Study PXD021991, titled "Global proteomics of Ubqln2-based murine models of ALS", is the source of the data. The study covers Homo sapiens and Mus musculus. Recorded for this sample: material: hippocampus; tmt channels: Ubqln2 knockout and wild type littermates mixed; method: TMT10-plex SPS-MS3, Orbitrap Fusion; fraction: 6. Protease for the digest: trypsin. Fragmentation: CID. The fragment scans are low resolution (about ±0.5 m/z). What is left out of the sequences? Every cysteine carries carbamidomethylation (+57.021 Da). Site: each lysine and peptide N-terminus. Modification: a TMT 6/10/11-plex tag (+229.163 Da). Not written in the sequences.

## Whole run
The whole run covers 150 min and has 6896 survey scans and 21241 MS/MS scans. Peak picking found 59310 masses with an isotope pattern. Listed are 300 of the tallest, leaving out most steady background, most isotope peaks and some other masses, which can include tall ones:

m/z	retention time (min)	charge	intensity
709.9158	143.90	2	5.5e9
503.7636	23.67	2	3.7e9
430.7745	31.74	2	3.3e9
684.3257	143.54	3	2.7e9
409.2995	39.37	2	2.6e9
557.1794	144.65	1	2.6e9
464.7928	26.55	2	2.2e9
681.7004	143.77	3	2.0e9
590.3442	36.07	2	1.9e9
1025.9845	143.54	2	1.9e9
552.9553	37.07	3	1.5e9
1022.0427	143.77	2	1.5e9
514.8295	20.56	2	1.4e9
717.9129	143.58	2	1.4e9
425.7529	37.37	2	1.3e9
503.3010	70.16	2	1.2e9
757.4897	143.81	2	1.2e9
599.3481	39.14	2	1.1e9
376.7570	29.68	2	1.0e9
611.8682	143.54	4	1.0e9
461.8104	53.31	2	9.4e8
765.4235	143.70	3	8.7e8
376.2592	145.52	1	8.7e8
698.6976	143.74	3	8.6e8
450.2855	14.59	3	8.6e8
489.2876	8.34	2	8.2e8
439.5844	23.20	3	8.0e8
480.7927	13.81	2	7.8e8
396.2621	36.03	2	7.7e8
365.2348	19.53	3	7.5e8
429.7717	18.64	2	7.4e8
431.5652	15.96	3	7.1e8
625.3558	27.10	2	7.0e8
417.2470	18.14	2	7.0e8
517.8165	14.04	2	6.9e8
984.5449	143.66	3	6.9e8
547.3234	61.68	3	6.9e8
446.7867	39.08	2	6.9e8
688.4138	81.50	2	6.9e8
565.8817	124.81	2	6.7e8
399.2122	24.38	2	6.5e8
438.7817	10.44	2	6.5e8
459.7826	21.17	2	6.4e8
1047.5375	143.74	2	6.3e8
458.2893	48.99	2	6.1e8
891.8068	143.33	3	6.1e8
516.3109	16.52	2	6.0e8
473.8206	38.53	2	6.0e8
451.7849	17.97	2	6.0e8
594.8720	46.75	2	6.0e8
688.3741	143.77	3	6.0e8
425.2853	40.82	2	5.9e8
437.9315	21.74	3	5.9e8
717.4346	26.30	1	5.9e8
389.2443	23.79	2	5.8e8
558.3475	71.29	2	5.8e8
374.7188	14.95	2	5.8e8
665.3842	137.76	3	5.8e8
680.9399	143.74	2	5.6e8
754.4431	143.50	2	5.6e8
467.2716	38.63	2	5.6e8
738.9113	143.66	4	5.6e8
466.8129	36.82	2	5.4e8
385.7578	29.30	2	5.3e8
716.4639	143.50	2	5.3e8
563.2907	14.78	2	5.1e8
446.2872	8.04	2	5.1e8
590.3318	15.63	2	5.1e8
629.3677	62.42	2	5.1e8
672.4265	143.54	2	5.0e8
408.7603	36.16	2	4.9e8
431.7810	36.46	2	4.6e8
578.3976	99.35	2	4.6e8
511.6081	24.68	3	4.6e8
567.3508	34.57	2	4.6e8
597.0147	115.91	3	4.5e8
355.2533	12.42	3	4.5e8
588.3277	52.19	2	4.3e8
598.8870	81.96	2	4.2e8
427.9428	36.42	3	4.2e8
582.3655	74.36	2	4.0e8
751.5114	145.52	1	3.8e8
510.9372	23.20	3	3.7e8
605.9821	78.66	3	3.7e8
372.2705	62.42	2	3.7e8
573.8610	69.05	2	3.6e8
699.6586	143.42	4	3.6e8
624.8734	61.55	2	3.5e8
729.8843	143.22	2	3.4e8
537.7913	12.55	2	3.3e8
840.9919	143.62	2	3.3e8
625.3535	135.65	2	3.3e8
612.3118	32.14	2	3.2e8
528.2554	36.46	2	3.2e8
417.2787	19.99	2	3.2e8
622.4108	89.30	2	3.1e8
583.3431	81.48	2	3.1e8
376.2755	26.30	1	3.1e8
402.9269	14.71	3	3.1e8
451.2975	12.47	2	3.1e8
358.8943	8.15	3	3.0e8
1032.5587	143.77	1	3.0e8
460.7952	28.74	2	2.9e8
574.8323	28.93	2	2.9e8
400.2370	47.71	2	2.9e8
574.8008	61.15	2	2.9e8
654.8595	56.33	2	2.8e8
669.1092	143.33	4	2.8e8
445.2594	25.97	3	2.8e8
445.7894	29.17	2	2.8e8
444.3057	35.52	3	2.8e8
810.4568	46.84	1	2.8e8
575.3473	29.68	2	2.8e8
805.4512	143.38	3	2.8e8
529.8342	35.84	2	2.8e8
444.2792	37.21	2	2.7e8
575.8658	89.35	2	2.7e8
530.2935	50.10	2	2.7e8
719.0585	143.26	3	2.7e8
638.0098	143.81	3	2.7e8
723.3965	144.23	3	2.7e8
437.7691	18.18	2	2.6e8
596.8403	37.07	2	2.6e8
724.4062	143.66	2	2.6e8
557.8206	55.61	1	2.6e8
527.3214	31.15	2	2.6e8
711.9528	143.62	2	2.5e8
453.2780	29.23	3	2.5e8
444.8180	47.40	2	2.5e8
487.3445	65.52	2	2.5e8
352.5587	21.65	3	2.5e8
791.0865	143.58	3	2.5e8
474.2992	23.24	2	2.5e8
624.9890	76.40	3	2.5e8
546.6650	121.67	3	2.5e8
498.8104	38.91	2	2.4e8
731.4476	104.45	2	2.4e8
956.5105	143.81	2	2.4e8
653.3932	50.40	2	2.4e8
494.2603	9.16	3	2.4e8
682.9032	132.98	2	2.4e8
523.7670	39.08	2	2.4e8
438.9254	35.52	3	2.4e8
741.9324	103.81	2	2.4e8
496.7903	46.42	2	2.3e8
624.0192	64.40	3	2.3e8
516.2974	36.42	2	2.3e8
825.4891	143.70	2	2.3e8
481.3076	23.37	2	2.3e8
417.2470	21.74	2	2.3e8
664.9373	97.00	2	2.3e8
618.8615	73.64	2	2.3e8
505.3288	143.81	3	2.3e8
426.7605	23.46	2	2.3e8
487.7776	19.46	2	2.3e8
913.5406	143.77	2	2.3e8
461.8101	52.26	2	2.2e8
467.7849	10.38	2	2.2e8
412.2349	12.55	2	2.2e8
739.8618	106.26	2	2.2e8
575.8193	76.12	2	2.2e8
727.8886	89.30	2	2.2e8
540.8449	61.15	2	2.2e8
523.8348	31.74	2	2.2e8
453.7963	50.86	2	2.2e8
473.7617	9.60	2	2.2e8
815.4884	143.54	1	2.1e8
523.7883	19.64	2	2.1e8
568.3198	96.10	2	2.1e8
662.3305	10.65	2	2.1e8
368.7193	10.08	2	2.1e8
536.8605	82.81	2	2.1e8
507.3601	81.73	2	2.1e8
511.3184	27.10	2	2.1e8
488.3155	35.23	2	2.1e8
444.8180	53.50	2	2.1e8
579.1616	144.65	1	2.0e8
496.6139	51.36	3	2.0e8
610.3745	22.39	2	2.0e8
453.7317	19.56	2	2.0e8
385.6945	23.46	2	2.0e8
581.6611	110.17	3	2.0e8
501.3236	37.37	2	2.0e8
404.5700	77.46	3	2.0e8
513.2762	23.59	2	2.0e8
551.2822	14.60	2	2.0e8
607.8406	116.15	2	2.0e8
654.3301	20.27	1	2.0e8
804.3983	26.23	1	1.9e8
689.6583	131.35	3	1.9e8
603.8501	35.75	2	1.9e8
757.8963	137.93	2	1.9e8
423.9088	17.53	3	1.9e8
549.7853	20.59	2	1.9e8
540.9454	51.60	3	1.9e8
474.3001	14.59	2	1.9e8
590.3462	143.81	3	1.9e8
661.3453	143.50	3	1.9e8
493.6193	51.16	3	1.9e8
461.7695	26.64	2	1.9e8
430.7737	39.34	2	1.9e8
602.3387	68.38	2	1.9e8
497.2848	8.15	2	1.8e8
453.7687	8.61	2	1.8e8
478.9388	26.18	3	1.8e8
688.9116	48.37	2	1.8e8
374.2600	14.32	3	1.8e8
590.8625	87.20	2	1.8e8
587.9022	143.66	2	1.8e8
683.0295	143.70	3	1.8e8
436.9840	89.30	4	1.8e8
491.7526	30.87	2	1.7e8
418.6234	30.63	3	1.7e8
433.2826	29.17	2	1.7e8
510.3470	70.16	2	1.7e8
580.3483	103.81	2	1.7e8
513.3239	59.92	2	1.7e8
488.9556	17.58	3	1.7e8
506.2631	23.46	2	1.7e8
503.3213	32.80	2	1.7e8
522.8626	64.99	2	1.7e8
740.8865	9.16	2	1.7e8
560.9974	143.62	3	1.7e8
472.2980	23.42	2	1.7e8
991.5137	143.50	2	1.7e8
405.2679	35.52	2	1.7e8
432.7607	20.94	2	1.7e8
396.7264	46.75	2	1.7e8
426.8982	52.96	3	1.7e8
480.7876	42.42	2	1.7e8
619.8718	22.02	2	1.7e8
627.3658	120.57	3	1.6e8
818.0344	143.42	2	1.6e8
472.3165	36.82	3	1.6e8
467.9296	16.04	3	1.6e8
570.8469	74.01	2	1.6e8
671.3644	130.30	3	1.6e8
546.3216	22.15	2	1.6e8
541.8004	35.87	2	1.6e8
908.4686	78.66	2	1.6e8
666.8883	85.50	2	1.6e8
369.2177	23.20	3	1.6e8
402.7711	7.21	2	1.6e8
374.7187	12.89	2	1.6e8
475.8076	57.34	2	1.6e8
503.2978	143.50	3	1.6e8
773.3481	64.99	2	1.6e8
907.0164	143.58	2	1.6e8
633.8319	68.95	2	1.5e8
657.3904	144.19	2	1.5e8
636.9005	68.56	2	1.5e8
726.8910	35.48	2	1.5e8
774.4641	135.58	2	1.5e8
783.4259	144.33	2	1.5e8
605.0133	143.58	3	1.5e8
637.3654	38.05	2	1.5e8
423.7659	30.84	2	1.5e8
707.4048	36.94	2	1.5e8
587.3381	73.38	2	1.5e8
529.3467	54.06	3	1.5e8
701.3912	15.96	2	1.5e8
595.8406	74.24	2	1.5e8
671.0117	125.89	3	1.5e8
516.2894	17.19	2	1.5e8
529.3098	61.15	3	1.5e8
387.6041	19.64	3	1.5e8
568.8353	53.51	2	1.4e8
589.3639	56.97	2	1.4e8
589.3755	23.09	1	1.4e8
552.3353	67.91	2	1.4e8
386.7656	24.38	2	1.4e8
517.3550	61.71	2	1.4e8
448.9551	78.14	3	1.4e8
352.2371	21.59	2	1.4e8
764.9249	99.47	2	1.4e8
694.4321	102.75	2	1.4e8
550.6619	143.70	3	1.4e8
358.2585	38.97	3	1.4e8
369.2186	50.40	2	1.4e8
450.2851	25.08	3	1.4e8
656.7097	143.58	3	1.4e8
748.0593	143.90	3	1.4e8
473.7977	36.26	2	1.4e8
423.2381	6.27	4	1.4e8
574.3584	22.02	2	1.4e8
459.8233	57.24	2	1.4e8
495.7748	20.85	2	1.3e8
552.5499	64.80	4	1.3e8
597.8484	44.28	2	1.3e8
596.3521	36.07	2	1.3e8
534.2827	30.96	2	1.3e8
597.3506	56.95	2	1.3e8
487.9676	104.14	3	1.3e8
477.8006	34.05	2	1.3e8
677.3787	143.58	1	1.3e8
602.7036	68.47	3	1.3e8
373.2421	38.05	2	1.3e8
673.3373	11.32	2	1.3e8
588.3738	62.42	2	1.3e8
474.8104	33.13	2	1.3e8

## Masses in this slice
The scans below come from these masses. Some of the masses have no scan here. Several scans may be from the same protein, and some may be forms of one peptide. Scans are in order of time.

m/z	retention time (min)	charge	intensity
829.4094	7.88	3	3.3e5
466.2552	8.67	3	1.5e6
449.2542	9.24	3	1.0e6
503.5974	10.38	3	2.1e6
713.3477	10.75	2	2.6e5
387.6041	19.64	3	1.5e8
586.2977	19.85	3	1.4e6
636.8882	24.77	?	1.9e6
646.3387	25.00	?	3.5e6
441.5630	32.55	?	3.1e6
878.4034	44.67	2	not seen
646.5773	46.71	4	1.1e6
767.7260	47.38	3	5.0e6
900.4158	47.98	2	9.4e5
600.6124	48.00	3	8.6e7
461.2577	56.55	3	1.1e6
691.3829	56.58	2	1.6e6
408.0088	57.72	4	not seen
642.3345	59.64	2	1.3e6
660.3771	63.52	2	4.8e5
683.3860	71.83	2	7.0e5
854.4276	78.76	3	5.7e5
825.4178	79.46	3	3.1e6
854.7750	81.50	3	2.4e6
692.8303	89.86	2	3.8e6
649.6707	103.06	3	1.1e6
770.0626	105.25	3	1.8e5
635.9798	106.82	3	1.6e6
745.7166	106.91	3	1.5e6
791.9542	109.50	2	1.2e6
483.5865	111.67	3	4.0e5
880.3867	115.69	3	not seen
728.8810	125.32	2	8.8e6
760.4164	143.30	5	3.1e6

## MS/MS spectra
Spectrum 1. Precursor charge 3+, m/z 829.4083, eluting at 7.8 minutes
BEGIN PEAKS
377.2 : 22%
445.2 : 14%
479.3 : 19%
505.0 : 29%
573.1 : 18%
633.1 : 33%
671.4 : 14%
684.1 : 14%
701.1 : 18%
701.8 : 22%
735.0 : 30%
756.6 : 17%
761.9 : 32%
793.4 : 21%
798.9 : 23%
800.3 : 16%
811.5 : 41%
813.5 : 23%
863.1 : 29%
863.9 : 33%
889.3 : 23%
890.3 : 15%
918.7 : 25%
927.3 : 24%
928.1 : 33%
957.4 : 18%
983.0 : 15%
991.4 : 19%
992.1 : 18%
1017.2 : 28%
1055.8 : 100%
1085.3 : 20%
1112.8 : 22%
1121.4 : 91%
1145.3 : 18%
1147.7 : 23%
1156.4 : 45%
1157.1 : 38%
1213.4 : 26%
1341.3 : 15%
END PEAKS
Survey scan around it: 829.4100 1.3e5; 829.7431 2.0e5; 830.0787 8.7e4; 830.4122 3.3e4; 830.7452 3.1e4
Annotated peaks: 377.2 (y3); 445.2 (b2); 505.0 (y4); 573.1 (b3 or y9²⁺); 633.1 (y5); 671.4 (b9²⁺); 684.1 (b4-NH3); 701.8 (y11²⁺); 735.0 (b10²⁺); 863.1 (b12²⁺); 889.3 (y7); 890.3 (y7 iso1); 927.3 (b13²⁺); 957.4 (b6 or y15²⁺); 991.4 (b14²⁺); 1017.2 (y8); 1055.8 (b15²⁺); 1085.3 (b7 or y17²⁺); 1121.4 (b16²⁺); 1145.3 (y9); 1156.4 (b17²⁺); 1213.4 (b8); 1341.3 (b9)
Likeliest peptide: SQQQQQQQQQQQQQQMAR
Conf.: 99%

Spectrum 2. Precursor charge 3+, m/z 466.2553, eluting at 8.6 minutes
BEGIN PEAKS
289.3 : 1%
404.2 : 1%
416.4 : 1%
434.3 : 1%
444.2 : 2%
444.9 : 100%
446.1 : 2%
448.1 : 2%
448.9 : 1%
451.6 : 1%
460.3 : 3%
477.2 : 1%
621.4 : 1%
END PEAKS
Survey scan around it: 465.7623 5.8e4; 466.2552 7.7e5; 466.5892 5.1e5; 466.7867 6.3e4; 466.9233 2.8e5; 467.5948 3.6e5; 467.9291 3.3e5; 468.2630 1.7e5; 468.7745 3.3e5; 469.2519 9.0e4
Annotated peaks: none
Likeliest peptide: RM[Oxidation]EEETK
Conf.: 60%
Could also be: something else, 40%

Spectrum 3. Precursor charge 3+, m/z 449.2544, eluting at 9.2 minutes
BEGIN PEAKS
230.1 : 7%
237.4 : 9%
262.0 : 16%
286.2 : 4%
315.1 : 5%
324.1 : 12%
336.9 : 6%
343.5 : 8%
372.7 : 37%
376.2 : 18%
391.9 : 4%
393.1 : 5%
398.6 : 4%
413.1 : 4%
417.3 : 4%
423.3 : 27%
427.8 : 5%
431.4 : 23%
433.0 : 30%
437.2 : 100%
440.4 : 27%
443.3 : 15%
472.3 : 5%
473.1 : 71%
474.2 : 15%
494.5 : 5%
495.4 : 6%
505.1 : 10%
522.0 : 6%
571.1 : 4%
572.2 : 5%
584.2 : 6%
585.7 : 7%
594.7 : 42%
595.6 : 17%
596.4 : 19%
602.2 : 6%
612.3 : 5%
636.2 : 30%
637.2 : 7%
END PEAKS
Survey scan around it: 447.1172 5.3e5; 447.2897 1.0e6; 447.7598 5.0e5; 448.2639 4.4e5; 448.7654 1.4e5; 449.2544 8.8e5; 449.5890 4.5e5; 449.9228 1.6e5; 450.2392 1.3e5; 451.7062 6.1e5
Annotated peaks: 237.4 (y2²⁺ or b2²⁺); 372.7 (b4²⁺); 376.2 (y1); 437.2 (y5²⁺ or b5²⁺); 443.3 (prec-H2O³⁺); 473.1 (y2 or b2); 602.2 (y3); 612.3 (b3-NH3)
Likeliest peptide: QDRDEPK
Conf.: 99%

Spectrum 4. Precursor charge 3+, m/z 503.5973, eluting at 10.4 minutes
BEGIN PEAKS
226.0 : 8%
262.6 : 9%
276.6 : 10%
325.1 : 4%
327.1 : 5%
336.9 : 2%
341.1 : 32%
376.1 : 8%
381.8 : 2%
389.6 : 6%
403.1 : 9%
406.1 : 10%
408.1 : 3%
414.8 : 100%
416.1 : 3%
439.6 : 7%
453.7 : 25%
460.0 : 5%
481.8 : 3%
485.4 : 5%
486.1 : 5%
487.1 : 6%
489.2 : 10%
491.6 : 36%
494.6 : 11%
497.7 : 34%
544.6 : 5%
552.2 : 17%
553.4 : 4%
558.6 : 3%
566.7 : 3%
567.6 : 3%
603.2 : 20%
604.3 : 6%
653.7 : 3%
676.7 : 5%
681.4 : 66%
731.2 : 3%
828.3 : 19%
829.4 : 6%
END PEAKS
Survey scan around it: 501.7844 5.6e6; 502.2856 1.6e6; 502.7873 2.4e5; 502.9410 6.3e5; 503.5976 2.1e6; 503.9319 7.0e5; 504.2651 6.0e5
Annotated peaks: 276.6 (b3²⁺); 341.1 (b4²⁺); 389.6 (b5²⁺); 403.1 (y4); 406.1 (y8-NH3²⁺ or y8-H2O²⁺); 414.8 (y8²⁺); 453.7 (b6²⁺); 486.1 (y5-H2O); 487.1 (y5-NH3); 494.6 (b7-NH3²⁺ or b7-H2O²⁺); 497.7 (prec-H2O³⁺); 552.2 (b3); 553.4 (b3 iso1); 603.2 (y6); 604.3 (y6 iso1); 681.4 (b4); 731.2 (y7); 828.3 (y8); 829.4 (y8 iso1)
Likeliest peptide: NAHEPQVTGGNR
Conf.: 99%

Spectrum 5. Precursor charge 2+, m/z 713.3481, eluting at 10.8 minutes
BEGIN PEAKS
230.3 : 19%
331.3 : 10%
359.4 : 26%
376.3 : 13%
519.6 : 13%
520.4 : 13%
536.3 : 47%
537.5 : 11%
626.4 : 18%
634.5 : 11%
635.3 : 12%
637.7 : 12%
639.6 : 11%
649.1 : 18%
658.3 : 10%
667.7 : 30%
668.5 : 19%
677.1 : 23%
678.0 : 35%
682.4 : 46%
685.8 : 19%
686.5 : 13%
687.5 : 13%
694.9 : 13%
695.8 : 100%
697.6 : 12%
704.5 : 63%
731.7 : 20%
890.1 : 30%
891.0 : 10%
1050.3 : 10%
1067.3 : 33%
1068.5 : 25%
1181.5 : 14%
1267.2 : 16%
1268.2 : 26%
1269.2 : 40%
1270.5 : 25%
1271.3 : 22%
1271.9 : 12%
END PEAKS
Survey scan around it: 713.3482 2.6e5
Annotated peaks: 331.3 (a1); 376.3 (y1); 536.3 (y2); 704.5 (prec-H2O²⁺); 1050.3 (b6); 1067.3 (y6); 1068.5 (y6 iso1)
Likeliest peptide: ECNQECK
Conf.: 90%

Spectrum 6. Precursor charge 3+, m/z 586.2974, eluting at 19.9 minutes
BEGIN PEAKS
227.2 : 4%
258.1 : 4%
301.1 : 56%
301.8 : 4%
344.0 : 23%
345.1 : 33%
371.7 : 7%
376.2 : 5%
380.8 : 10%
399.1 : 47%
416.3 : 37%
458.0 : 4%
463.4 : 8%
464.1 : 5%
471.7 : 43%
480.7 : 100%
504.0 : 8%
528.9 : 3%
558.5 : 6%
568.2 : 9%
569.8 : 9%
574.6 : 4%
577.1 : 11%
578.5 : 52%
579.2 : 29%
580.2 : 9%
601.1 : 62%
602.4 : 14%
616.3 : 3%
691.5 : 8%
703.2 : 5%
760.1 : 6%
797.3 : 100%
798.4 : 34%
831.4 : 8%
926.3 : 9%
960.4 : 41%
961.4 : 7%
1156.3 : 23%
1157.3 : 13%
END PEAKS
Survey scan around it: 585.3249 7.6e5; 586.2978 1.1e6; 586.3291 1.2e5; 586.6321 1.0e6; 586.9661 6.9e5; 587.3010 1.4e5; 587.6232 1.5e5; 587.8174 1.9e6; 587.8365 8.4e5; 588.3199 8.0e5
Annotated peaks: 301.1 (y6²⁺); 344.0 (b2); 376.2 (y3); 380.8 (b8²⁺); 399.1 (y8²⁺); 416.3 (b9²⁺); 458.0 (b4); 464.1 (y9²⁺); 471.7 (b10-H2O²⁺); 480.7 (b10²⁺); 504.0 (y5); 569.8 (b12-H2O²⁺); 578.5 (b12²⁺); 601.1 (y6); 616.3 (b6); 691.5 (b15²⁺); 703.2 (b7); 760.1 (b8); 797.3 (y8); 798.4 (y8 iso1); 831.4 (b9); 926.3 (y9); 960.4 (b10); 961.4 (b10 iso1); 1156.3 (b12); 1157.3 (b12 iso1)
Likeliest peptide: GGGGTGSGAEPVPGASNR
Conf.: 99%

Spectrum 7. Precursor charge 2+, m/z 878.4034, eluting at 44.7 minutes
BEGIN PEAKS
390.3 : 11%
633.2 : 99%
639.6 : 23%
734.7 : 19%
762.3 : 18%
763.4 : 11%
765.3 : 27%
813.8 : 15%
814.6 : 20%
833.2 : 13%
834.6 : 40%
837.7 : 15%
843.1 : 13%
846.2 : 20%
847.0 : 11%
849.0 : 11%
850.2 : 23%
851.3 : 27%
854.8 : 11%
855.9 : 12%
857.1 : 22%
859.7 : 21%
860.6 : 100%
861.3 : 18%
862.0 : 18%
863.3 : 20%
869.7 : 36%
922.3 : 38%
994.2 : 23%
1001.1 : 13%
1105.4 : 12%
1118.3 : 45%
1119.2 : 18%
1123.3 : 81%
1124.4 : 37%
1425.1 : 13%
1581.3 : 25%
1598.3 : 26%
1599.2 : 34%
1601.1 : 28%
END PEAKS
Annotated peaks: 390.3 (b1); 633.2 (b3); 762.3 (b4); 763.4 (b4 iso1); 834.6 (y8); 869.7 (prec-H2O²⁺); 922.3 (b5); 994.2 (y9); 1001.1 (b6-H2O); 1105.4 (y10-H2O); 1118.3 (b7); 1119.2 (b7 iso1); 1123.3 (y10); 1124.4 (y10 iso1)
Likeliest peptide: CQDECPVGSYGVR
Conf.: 99%

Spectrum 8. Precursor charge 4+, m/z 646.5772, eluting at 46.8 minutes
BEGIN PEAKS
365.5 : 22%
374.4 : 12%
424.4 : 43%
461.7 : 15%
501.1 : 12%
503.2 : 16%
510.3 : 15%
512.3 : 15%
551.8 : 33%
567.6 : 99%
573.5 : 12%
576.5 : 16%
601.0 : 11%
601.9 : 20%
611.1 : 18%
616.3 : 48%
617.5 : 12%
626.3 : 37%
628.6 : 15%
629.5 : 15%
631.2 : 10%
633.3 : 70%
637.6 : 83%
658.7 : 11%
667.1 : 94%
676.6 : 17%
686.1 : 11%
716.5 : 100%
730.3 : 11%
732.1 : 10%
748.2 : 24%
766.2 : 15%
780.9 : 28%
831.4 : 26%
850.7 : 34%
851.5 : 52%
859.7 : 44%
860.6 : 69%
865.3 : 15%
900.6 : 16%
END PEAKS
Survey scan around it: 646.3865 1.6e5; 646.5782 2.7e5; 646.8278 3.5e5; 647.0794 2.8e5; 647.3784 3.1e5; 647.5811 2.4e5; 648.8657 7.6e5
Annotated peaks: 510.3 (y4); 551.8 (y10²⁺); 616.3 (y11²⁺); 626.3 (b11²⁺); 667.1 (y12²⁺); 716.5 (y13²⁺); 780.9 (y14²⁺); 831.4 (y15²⁺ or b15-H2O²⁺); 859.7 (y16²⁺); 865.3 (b7)
Likeliest peptide: SSTSSSVGTEVTETPAHSVPHTR
Conf.: 90%

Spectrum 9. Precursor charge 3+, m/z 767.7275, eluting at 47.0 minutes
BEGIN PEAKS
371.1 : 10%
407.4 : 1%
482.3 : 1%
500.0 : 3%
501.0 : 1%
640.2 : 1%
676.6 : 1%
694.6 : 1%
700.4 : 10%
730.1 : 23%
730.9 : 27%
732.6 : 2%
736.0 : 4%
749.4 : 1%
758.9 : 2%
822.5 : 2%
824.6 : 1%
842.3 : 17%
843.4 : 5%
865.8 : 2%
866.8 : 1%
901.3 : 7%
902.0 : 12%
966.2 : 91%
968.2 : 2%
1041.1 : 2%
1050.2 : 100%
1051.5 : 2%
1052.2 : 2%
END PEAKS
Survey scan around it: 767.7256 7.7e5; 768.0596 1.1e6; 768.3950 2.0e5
Annotated peaks: 371.1 (y4); 500.0 (y5); 501.0 (y5 iso1); 730.9 (b11²⁺); 736.0 (y13-H2O²⁺); 822.5 (b13²⁺); 842.3 (y9); 843.4 (y9 iso1); 865.8 (b14²⁺); 901.3 (b15²⁺); 966.2 (b16²⁺); 1050.2 (b18²⁺)
Likeliest peptide: SDAAPAASDSKPSSAEPAPS
Conf.: 90%

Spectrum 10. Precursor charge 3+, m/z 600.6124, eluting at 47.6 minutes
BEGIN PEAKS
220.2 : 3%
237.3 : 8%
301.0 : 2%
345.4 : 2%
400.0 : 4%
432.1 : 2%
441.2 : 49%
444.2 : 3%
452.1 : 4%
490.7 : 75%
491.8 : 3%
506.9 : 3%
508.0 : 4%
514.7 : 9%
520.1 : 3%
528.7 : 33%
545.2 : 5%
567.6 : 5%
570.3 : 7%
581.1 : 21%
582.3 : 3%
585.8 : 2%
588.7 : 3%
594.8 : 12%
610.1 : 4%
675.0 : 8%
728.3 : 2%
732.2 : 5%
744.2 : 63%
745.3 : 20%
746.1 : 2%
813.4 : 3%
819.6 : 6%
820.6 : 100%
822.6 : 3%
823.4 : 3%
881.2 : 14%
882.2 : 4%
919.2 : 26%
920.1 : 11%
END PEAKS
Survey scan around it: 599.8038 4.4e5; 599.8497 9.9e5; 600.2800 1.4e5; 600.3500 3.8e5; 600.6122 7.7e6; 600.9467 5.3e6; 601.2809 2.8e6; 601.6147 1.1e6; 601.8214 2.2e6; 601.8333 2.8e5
Annotated peaks: 432.1 (y6-H2O²⁺); 441.2 (y6²⁺); 444.2 (b2); 452.1 (y3); 490.7 (y7²⁺); 528.7 (b7²⁺); 545.2 (b3); 581.1 (y4); 582.3 (y4 iso1); 594.8 (prec-H2O³⁺); 675.0 (b9²⁺); 728.3 (y11²⁺); 744.2 (y5); 745.3 (y5 iso1); 813.4 (b11²⁺); 881.2 (y6); 882.2 (y6 iso1); 919.2 (b6); 920.1 (b6 iso1)
Likeliest peptide: DVTCDVHYENYR
Conf.: 99%

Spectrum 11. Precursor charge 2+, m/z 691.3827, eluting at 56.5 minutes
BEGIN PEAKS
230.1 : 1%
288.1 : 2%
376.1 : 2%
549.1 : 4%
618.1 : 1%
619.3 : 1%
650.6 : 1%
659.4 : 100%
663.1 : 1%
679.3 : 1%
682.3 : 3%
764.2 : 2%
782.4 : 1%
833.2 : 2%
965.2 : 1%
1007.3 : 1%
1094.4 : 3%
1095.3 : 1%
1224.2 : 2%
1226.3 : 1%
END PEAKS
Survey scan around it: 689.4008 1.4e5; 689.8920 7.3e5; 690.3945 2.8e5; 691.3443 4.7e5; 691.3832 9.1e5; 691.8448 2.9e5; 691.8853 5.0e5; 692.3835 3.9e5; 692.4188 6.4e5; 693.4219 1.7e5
Annotated peaks: 376.1 (y1); 618.1 (b3); 682.3 (prec-H2O²⁺)
Likeliest peptide: MQEM[Oxidation]LQK
Conf.: 85%
Could also be: something else, 15%

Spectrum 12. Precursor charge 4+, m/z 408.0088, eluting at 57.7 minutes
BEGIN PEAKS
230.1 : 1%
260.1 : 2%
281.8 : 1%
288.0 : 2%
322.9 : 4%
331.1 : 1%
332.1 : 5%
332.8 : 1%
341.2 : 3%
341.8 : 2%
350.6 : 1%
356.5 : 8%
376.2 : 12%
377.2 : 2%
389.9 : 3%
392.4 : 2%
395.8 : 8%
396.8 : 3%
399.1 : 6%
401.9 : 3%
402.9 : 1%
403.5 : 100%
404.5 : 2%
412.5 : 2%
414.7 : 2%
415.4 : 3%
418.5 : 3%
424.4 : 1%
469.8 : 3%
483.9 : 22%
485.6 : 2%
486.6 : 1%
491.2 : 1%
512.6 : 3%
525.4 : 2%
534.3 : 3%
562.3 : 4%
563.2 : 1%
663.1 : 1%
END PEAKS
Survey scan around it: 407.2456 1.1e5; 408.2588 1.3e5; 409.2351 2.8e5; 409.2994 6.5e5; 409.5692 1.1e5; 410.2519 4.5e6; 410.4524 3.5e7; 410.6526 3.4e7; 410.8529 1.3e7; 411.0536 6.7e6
Annotated peaks: 376.2 (y1); 377.2 (y1 iso1); 403.5 (prec-H2O⁴⁺); 415.4 (b3²⁺); 483.9 (b4²⁺); 534.3 (b5²⁺); 562.3 (y2); 563.2 (y2 iso1)
Likeliest peptide: KLEHTWK
Conf.: 90%

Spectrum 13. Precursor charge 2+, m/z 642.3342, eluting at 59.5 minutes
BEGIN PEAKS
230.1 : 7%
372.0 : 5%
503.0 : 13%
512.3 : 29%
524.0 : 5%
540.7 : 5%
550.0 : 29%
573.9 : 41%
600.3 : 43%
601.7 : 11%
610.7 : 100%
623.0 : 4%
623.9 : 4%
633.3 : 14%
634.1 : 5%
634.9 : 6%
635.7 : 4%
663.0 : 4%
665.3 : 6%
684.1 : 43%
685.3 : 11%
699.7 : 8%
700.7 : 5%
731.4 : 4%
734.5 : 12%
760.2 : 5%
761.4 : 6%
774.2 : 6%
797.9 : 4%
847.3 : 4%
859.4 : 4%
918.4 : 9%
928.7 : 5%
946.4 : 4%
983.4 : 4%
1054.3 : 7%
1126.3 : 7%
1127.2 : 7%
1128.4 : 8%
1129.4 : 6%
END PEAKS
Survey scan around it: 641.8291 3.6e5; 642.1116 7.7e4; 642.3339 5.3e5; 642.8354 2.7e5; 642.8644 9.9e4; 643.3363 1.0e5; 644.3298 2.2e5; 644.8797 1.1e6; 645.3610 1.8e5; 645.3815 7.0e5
Annotated peaks: 600.3 (b4); 633.3 (prec-H2O²⁺); 684.1 (y5); 685.3 (y5 iso1); 731.4 (b5); 859.4 (b6); 918.4 (a7); 928.7 (b7-H2O); 946.4 (b7); 983.4 (y8)
Likeliest peptide: AALDMQSYR
Conf.: 99%

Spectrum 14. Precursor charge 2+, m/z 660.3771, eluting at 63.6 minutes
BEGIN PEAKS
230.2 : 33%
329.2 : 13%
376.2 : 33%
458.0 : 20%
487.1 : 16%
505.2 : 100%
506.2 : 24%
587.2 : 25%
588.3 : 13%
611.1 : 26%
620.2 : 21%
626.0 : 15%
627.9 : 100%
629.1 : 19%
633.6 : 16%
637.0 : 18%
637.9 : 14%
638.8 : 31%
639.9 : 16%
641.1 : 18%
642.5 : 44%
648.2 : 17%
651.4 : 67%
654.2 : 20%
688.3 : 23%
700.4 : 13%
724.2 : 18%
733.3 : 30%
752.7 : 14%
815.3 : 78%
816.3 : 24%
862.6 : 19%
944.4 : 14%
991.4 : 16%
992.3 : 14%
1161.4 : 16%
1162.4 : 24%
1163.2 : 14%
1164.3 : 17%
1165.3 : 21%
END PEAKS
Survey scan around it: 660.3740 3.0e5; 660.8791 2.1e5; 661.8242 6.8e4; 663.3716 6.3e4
Annotated peaks: 329.2 (b1); 376.2 (y1); 458.0 (b2); 505.2 (y2); 506.2 (y2 iso1); 587.2 (b3); 588.3 (b3 iso1); 620.2 (y3); 651.4 (prec-H2O²⁺); 700.4 (b4); 733.3 (y4); 815.3 (b5); 816.3 (b5 iso1); 944.4 (b6); 991.4 (y6)
Likeliest peptide: VEELDEK
Conf.: 99%

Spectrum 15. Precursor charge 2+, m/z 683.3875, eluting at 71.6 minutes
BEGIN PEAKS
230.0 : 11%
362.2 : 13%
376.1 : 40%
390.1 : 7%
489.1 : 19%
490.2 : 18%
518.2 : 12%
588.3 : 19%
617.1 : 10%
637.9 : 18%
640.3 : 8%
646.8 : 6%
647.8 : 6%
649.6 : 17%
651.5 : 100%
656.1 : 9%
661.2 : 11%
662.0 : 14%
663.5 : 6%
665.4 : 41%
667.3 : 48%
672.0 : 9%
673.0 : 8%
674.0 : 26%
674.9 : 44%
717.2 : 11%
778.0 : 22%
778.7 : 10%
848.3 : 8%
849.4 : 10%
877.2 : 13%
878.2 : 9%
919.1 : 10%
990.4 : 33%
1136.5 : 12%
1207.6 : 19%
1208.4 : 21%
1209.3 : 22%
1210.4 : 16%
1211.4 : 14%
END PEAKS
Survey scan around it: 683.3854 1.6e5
Annotated peaks: 362.2 (a1); 376.1 (y1); 390.1 (b1); 489.1 (y2); 518.2 (b2); 588.3 (y3); 674.0 (prec-H2O²⁺); 717.2 (y4); 778.0 (b4); 848.3 (y5); 877.2 (b5); 878.2 (b5 iso1); 990.4 (b6)
Likeliest peptide: CQMEVIK
Conf.: 99%

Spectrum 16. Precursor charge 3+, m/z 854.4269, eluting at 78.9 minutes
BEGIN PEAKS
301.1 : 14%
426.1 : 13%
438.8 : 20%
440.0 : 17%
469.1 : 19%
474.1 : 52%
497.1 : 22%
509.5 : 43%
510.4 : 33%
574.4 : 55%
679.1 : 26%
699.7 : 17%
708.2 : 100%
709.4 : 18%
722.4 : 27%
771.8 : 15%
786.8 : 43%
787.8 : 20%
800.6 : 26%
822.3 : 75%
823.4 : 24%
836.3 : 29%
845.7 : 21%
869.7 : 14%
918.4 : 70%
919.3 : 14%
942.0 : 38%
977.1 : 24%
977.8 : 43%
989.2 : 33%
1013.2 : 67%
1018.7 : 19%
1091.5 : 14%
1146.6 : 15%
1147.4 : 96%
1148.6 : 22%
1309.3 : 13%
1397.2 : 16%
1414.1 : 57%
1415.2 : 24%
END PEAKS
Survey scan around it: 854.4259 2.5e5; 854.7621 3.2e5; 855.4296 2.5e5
Annotated peaks: 301.1 (b1); 438.8 (b8²⁺); 469.1 (b3); 474.1 (b9²⁺); 679.1 (y7); 708.2 (b6); 722.4 (b14²⁺); 786.8 (b15²⁺); 822.3 (b16²⁺); 918.4 (y10); 919.3 (y10 iso1); 942.0 (b19²⁺); 977.8 (b20²⁺); 989.2 (y11); 1013.2 (b21²⁺); 1147.4 (b11); 1148.6 (b11 iso1)
Likeliest peptide: APAPAAPAAAEPQAEAPAAAASSEQS
Conf.: 90%

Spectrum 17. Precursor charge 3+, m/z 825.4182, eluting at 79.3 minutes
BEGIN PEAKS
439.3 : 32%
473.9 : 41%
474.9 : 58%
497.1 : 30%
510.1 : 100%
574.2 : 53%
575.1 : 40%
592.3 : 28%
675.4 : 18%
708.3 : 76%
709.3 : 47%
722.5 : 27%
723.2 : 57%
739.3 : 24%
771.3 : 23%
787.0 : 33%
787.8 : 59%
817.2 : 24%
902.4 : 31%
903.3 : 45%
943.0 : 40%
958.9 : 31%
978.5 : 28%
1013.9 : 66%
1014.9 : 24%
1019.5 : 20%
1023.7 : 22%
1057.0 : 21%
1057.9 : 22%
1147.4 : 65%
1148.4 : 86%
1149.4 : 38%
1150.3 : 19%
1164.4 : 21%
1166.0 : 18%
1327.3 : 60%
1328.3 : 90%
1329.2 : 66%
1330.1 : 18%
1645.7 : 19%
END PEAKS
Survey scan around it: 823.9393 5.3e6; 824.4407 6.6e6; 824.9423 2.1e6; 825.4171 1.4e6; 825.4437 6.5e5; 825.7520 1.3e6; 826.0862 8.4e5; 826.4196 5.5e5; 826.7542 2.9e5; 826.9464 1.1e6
Against scan 16, this peptide measures about 87.03 Da lighter. Recurring here: that scan's b6, b11, b14²⁺ and b15²⁺. Moved by the same mass: scan 16's y7 to 592.3 (y6 here), y11 to 902.4 (y10 here).
Annotated peaks: 592.3 (y6); 708.3 (b6); 722.5 (b14²⁺); 787.0 (b15²⁺); 902.4 (y10); 1057.0 (b22²⁺); 1147.4 (b11); 1164.4 (b24²⁺); 1327.3 (y14)
Likeliest peptide: APAPAAPAAAEPQAEAPAAAASSEQ
Conf.: 60%
Could also be: something else, 40%

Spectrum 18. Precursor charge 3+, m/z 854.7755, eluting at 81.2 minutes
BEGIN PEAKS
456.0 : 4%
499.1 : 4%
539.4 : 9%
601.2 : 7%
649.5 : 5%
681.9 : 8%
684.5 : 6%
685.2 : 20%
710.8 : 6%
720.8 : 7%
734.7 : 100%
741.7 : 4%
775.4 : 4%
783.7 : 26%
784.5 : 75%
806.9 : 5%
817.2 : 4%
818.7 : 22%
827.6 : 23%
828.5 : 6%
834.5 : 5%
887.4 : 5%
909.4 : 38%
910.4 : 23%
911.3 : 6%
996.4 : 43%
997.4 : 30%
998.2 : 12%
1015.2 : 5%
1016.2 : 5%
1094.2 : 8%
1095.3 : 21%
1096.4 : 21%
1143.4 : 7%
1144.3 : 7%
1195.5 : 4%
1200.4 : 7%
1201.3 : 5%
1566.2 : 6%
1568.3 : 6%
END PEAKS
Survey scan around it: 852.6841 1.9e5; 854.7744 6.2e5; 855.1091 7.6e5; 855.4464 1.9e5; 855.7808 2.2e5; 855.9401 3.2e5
Annotated peaks: 539.4 (y2); 649.5 (b10²⁺); 681.9 (y11²⁺); 685.2 (b11²⁺); 734.7 (b12²⁺); 783.7 (b13²⁺); 818.7 (b14-H2O²⁺ or b14-NH3²⁺); 827.6 (b14²⁺); 887.4 (b6); 909.4 (y6 or y16²⁺); 996.4 (y7); 997.4 (y7 iso1); 1015.2 (b7); 1095.3 (y8); 1143.4 (b8); 1200.4 (b9); 1201.3 (b9 iso1)
Likeliest peptide: QEEEAAQQGPAVVSPASDYK
Conf.: 90%

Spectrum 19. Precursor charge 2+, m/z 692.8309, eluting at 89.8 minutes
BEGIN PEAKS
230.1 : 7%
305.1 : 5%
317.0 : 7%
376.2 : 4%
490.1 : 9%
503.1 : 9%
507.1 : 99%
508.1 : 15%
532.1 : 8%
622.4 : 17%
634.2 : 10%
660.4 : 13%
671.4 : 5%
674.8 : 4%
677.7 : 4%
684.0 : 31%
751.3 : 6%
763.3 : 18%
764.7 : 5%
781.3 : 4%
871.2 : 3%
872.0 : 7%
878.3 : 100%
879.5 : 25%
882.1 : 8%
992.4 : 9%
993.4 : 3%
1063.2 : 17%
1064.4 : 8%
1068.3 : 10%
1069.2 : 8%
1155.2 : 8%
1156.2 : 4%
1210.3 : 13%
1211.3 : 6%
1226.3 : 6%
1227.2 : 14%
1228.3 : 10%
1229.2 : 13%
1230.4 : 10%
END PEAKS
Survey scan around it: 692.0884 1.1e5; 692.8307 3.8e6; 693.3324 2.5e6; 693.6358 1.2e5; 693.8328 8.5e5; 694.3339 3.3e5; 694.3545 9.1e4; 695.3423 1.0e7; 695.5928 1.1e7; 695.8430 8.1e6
Annotated peaks: 305.1 (y2-NH3); 317.0 (b1); 490.1 (y4-NH3); 503.1 (b2); 507.1 (y4); 508.1 (y4 iso1); 622.4 (y5); 634.2 (b3); 684.0 (prec-H2O²⁺); 751.3 (y6); 763.3 (b4); 878.3 (b5); 879.5 (b5 iso1); 882.1 (y7); 992.4 (b6); 993.4 (b6 iso1); 1063.2 (b7); 1064.4 (b7 iso1); 1068.3 (y8); 1069.2 (y8 iso1); 1210.3 (b8); 1211.3 (b8 iso1)
Likeliest peptide: SWMEDNAFR
Conf.: 99%

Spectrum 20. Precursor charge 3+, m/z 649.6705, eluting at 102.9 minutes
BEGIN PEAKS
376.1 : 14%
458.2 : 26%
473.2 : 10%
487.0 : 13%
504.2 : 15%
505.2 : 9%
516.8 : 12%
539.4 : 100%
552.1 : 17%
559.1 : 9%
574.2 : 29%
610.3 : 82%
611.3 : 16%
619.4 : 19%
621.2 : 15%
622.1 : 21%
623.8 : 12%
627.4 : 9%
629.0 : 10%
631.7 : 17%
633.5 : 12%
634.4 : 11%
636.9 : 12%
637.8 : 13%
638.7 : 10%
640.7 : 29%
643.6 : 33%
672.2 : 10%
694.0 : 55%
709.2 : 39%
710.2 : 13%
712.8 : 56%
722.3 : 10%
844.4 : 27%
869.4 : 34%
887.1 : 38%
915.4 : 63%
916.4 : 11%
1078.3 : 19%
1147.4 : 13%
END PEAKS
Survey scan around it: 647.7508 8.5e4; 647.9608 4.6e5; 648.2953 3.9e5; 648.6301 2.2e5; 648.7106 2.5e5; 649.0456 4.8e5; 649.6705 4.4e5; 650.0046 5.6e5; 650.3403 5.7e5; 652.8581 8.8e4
Annotated peaks: 458.2 (b2); 516.8 (y9²⁺); 539.4 (y5 or b8²⁺); 552.1 (y10²⁺); 559.1 (b3); 610.3 (y6); 611.3 (y6 iso1); 643.6 (prec-H2O³⁺); 672.2 (b4); 709.2 (y7); 710.2 (y7 iso1); 844.4 (b6); 869.4 (y8); 887.1 (b15²⁺); 915.4 (b7); 916.4 (b7 iso1); 1078.3 (b8)
Likeliest peptide: VETIGDAYCVAGGLHR
Conf.: 99%

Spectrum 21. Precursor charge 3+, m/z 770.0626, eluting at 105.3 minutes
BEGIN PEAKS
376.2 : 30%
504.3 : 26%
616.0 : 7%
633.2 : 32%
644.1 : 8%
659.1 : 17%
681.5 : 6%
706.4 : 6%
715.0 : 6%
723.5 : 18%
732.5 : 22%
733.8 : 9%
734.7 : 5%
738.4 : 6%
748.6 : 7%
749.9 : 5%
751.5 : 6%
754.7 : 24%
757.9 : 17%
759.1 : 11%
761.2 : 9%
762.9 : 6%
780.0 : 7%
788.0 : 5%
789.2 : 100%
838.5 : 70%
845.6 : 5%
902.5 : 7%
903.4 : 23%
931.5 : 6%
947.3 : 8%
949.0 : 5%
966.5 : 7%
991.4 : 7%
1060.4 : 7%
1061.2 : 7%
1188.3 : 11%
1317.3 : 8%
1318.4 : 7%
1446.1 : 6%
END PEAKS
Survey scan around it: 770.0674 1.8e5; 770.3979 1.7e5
Annotated peaks: 376.2 (y1); 504.3 (y2); 633.2 (y3); 644.1 (b4); 659.1 (b10²⁺); 681.5 (y9²⁺); 723.5 (b11²⁺); 732.5 (y4); 789.2 (y11²⁺ or b12²⁺); 838.5 (b13²⁺); 903.4 (b14²⁺); 947.3 (b7); 991.4 (y6); 1060.4 (b8); 1188.3 (b9); 1317.3 (b10); 1318.4 (b10 iso1)
Likeliest peptide: LDGESSELQEQMVEQK
Conf.: 99%

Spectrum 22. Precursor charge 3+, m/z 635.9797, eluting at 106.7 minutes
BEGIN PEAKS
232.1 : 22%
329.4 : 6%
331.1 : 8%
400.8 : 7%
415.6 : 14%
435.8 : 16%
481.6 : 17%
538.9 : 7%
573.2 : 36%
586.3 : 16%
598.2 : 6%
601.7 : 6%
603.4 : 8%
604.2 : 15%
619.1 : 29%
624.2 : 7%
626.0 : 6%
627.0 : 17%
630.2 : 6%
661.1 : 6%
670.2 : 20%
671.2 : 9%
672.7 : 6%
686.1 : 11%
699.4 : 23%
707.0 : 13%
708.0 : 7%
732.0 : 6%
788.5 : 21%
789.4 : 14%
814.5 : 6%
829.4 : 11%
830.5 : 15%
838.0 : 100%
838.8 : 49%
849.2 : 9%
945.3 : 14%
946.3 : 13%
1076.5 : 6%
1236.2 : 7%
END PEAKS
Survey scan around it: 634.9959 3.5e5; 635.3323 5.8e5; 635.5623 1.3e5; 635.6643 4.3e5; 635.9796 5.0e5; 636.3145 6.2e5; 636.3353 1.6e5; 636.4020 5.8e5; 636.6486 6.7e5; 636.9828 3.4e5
Annotated peaks: 232.1 (y2); 331.1 (y3); 415.6 (y7²⁺); 538.9 (b7²⁺); 573.2 (y5); 619.1 (b8²⁺); 630.2 (prec-H2O³⁺); 670.2 (y6); 671.2 (y6 iso1); 732.0 (b10²⁺); 788.5 (b11²⁺); 830.5 (y7 or b5-H2O); 838.0 (b12²⁺); 945.3 (y8); 1076.5 (b7)
Likeliest peptide: ELESCIDCPELVGR
Conf.: 99%

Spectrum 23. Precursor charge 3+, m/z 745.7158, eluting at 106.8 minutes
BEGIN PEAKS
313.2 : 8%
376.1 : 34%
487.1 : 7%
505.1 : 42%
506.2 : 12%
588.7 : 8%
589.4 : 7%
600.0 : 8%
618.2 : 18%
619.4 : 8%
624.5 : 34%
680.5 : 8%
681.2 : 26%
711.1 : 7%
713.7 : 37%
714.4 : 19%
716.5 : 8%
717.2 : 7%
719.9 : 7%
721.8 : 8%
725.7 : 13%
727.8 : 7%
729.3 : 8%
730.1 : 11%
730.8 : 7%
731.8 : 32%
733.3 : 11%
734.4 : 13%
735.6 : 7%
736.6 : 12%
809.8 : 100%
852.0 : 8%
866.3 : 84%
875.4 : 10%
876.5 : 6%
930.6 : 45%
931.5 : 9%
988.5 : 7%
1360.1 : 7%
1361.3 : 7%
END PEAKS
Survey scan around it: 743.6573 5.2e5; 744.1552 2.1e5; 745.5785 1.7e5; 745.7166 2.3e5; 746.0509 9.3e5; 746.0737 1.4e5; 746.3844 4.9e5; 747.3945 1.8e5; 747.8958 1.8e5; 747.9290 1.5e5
Annotated peaks: 376.1 (y1); 505.1 (y2); 506.2 (y2 iso1); 588.7 (b9²⁺); 618.2 (y3); 624.5 (b10²⁺); 681.2 (b11²⁺); 729.3 (y4-H2O); 733.3 (b4); 809.8 (b13²⁺); 866.3 (b14²⁺); 875.4 (y5); 876.5 (y5 iso1); 930.6 (b15²⁺); 988.5 (y6)
Likeliest peptide: CQSQDGAEAALQEIEK
Conf.: 90%

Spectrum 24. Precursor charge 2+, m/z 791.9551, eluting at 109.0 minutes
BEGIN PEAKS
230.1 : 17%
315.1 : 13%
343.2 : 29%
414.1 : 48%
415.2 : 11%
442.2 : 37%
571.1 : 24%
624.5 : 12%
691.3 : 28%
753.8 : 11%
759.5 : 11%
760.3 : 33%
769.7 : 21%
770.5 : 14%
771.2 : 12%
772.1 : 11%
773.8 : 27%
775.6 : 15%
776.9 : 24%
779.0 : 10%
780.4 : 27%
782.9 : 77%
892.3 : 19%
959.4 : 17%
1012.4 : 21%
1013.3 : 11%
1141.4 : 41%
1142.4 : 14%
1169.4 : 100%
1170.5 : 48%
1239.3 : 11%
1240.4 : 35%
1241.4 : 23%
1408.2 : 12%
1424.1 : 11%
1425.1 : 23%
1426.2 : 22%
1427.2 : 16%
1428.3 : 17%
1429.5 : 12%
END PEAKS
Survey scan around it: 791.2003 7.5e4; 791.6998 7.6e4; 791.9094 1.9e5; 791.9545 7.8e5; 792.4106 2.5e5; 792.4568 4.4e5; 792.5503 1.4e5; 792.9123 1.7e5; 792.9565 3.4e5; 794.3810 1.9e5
Annotated peaks: 315.1 (a1); 343.2 (b1); 414.1 (b2); 415.2 (b2 iso1); 442.2 (y4); 571.1 (y5); 624.5 (b4); 782.9 (prec-H2O²⁺); 959.4 (y9); 1012.4 (b8); 1013.3 (b8 iso1); 1141.4 (b9); 1142.4 (b9 iso1); 1169.4 (y11); 1170.5 (y11 iso1); 1240.4 (y12); 1241.4 (y12 iso1)
Likeliest peptide: LAPLGTTEEPLGR
Conf.: 99%

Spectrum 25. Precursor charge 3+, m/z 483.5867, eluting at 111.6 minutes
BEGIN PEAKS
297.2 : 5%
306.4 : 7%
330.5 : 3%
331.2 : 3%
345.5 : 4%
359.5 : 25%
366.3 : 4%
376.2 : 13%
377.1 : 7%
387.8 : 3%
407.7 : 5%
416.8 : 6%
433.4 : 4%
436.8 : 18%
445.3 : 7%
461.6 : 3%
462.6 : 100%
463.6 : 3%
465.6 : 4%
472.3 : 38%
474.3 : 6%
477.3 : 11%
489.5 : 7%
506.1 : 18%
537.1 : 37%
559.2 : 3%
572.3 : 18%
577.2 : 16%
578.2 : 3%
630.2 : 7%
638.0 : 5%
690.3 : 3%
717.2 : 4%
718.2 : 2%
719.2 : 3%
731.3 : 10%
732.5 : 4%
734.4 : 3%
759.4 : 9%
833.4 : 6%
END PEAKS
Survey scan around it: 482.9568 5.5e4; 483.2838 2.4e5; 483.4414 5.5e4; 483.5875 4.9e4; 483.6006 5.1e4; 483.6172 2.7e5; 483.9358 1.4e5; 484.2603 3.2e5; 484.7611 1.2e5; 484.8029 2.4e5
Annotated peaks: 436.8 (b6²⁺ or y8-H2O²⁺); 472.3 (b7²⁺); 506.1 (y4); 537.1 (b8²⁺); 572.3 (b9²⁺); 577.2 (y5); 578.2 (y5 iso1); 630.2 (b4); 690.3 (y6); 731.3 (a5); 759.4 (b5)
Likeliest peptide: PMTAELAEAMR
Conf.: 99%

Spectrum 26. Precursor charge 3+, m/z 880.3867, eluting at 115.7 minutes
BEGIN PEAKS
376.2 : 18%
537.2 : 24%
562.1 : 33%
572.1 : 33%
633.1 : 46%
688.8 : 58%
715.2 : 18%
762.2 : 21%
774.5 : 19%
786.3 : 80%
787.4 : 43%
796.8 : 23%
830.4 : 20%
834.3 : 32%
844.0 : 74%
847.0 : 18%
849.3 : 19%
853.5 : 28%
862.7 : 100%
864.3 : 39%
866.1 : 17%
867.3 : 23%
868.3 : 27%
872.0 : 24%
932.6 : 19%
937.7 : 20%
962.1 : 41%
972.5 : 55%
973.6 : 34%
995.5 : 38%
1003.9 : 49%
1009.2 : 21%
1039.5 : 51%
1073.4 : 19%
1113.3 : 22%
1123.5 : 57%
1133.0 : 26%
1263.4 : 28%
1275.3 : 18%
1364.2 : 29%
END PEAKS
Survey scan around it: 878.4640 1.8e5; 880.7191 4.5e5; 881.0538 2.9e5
Annotated peaks: 376.2 (y4); 537.2 (b7²⁺); 562.1 (y6); 572.1 (b3); 633.1 (y7); 762.2 (y8); 786.3 (b5); 787.4 (b5 iso1); 830.4 (b13-H2O²⁺); 962.1 (y10); 972.5 (b6); 973.6 (b6 iso1); 1003.9 (b16²⁺); 1039.5 (b17²⁺); 1073.4 (b7); 1123.5 (b19-H2O²⁺); 1133.0 (b19²⁺); 1263.4 (y13); 1275.3 (b9); 1364.2 (y14)
Likeliest peptide: DNLTLWTSDTQ[Deamidated]GDEAEAGEGGEN
Conf.: 85%
Could also be: something else, 15%

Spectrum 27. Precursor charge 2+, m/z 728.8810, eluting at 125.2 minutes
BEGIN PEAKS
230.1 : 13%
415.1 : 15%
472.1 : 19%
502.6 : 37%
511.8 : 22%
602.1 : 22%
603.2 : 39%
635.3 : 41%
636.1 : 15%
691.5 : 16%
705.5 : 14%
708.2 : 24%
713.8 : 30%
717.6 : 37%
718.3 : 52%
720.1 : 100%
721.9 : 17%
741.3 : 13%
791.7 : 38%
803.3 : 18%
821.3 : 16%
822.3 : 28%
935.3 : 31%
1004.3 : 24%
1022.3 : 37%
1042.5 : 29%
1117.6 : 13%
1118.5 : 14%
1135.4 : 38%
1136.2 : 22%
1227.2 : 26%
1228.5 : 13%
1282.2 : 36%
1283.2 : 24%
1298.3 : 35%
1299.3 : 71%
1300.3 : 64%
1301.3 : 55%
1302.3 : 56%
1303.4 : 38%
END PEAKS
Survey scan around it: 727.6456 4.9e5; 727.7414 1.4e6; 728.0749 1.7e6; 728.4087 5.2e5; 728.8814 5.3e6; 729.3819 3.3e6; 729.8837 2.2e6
Annotated peaks: 415.1 (b3); 472.1 (b4); 635.3 (b5); 720.1 (prec-H2O²⁺); 803.3 (b6-H2O); 821.3 (b6); 822.3 (y6); 935.3 (b7); 1004.3 (b8-H2O); 1022.3 (b8); 1042.5 (y8); 1117.6 (b9-H2O); 1118.5 (b9-NH3); 1135.4 (b9); 1136.2 (b9 iso1)
Likeliest peptide: GGAGYWNSLFR
Conf.: 99%

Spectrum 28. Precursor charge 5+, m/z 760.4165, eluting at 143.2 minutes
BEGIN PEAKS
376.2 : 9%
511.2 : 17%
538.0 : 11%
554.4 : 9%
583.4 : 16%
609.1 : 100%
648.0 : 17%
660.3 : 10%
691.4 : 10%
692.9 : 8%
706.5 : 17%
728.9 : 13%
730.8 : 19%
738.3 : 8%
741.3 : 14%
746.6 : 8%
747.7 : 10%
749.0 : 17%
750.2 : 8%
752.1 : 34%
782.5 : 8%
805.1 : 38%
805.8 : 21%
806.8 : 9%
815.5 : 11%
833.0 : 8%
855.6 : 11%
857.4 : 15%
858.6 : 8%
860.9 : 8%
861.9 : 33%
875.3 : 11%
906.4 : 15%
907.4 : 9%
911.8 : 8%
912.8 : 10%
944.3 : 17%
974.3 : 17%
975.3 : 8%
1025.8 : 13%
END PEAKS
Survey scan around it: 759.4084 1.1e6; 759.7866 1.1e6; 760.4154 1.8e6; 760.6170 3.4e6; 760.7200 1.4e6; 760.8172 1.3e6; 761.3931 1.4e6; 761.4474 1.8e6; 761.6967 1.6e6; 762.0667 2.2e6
Annotated peaks: 511.2 (b3); 538.0 (y12²⁺); 609.1 (b11²⁺); 692.9 (b13²⁺); 738.3 (y8); 805.1 (y18²⁺); 861.9 (y19²⁺); 906.4 (y10); 907.4 (y10 iso1)
Likeliest peptide: APLPPSGPAQAPAPTPAPTQLPTPAPAPAPAPASGPGPR
Conf.: 60%
Could also be: something else, 40%

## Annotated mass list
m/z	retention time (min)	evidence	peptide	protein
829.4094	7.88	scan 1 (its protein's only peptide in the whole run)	SQQQQQQQQQQQQQQMAR	Ncor2 (rests on one peptide)
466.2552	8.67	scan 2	RM[Oxidation]EEETK (uncertain)	Pitpna, if the peptide is right
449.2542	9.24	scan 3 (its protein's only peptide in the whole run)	QDRDEPK	Slc4a1ap (rests on one peptide)
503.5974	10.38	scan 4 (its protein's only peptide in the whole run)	NAHEPQVTGGNR	Erich5 (rests on one peptide)
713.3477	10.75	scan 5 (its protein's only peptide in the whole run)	ECNQECK	Wscd1 (rests on one peptide)
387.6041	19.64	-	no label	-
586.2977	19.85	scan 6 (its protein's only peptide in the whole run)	GGGGTGSGAEPVPGASNR	Unc119 (rests on one peptide)
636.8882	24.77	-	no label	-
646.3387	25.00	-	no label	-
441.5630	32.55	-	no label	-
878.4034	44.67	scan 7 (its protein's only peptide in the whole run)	CQDECPVGSYGVR	Megf10 (rests on one peptide)
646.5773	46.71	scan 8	SSTSSSVGTEVTETPAHSVPHTR	Nav1
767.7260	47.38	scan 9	SDAAPAASDSKPSSAEPAPS	Basp1
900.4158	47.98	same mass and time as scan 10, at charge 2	DVTCDVHYENYR	Septin5
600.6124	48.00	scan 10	DVTCDVHYENYR	Septin5
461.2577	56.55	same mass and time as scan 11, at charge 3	MQEM[Oxidation]LQK	Septin5
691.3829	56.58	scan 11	MQEM[Oxidation]LQK	Septin5
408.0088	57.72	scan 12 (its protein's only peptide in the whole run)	KLEHTWK	Pip5k1c (rests on one peptide)
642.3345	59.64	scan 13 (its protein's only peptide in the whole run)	AALDMQSYR	Samd4b (rests on one peptide)
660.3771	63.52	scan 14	VEELDEK	Neurl4
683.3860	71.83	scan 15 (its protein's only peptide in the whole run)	CQMEVIK	Dapk1 (rests on one peptide)
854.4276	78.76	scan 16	APAPAAPAAAEPQAEAPAAAASSEQS	Basp1
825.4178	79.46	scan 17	APAPAAPAAAEPQAEAPAAAASSEQ (uncertain)	Basp1, if the peptide is right
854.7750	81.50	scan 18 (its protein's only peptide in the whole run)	QEEEAAQQGPAVVSPASDYK	Spag7 (rests on one peptide)
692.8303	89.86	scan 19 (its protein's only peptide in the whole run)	SWMEDNAFR	Cpeb3 (rests on one peptide)
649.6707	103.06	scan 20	VETIGDAYCVAGGLHR	Gucy1a1
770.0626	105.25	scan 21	LDGESSELQEQMVEQK	Myh14
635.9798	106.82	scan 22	ELESCIDCPELVGR	Mcf2l
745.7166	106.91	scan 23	CQSQDGAEAALQEIEK	Mcf2l
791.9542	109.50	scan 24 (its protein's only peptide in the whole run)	LAPLGTTEEPLGR	Agap2 (rests on one peptide)
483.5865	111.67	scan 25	PMTAELAEAMR	Cntnap1
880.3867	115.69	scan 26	DNLTLWTSDTQ[Deamidated]GDEAEAGEGGEN	Ywhaz
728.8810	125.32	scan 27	GGAGYWNSLFR	Itpr1
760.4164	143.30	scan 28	APLPPSGPAQAPAPTPAPTQLPTPAPAPAPAPASGPGPR (uncertain)	Cntnap1, if the peptide is right

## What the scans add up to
- Scans 9 and 16: 2 peptides of Brain acid soluble protein 1 (Basp1, Q91XV3). These scans cover residues 160-179 and 196-221 of its 226 residues. Scan 17 may belong here too.
- Scans 10 and 11: 2 peptides of Septin-5 (Septin5, Q9Z2Q6). These scans cover residues 297-308 and 355-361 of its 369 residues.
- Scans 22 and 23: 2 peptides of Guanine nucleotide exchange factor DBS (Mcf2l, E9PXE2). These scans cover residues 456-471 and 670-683 of its 1175 residues.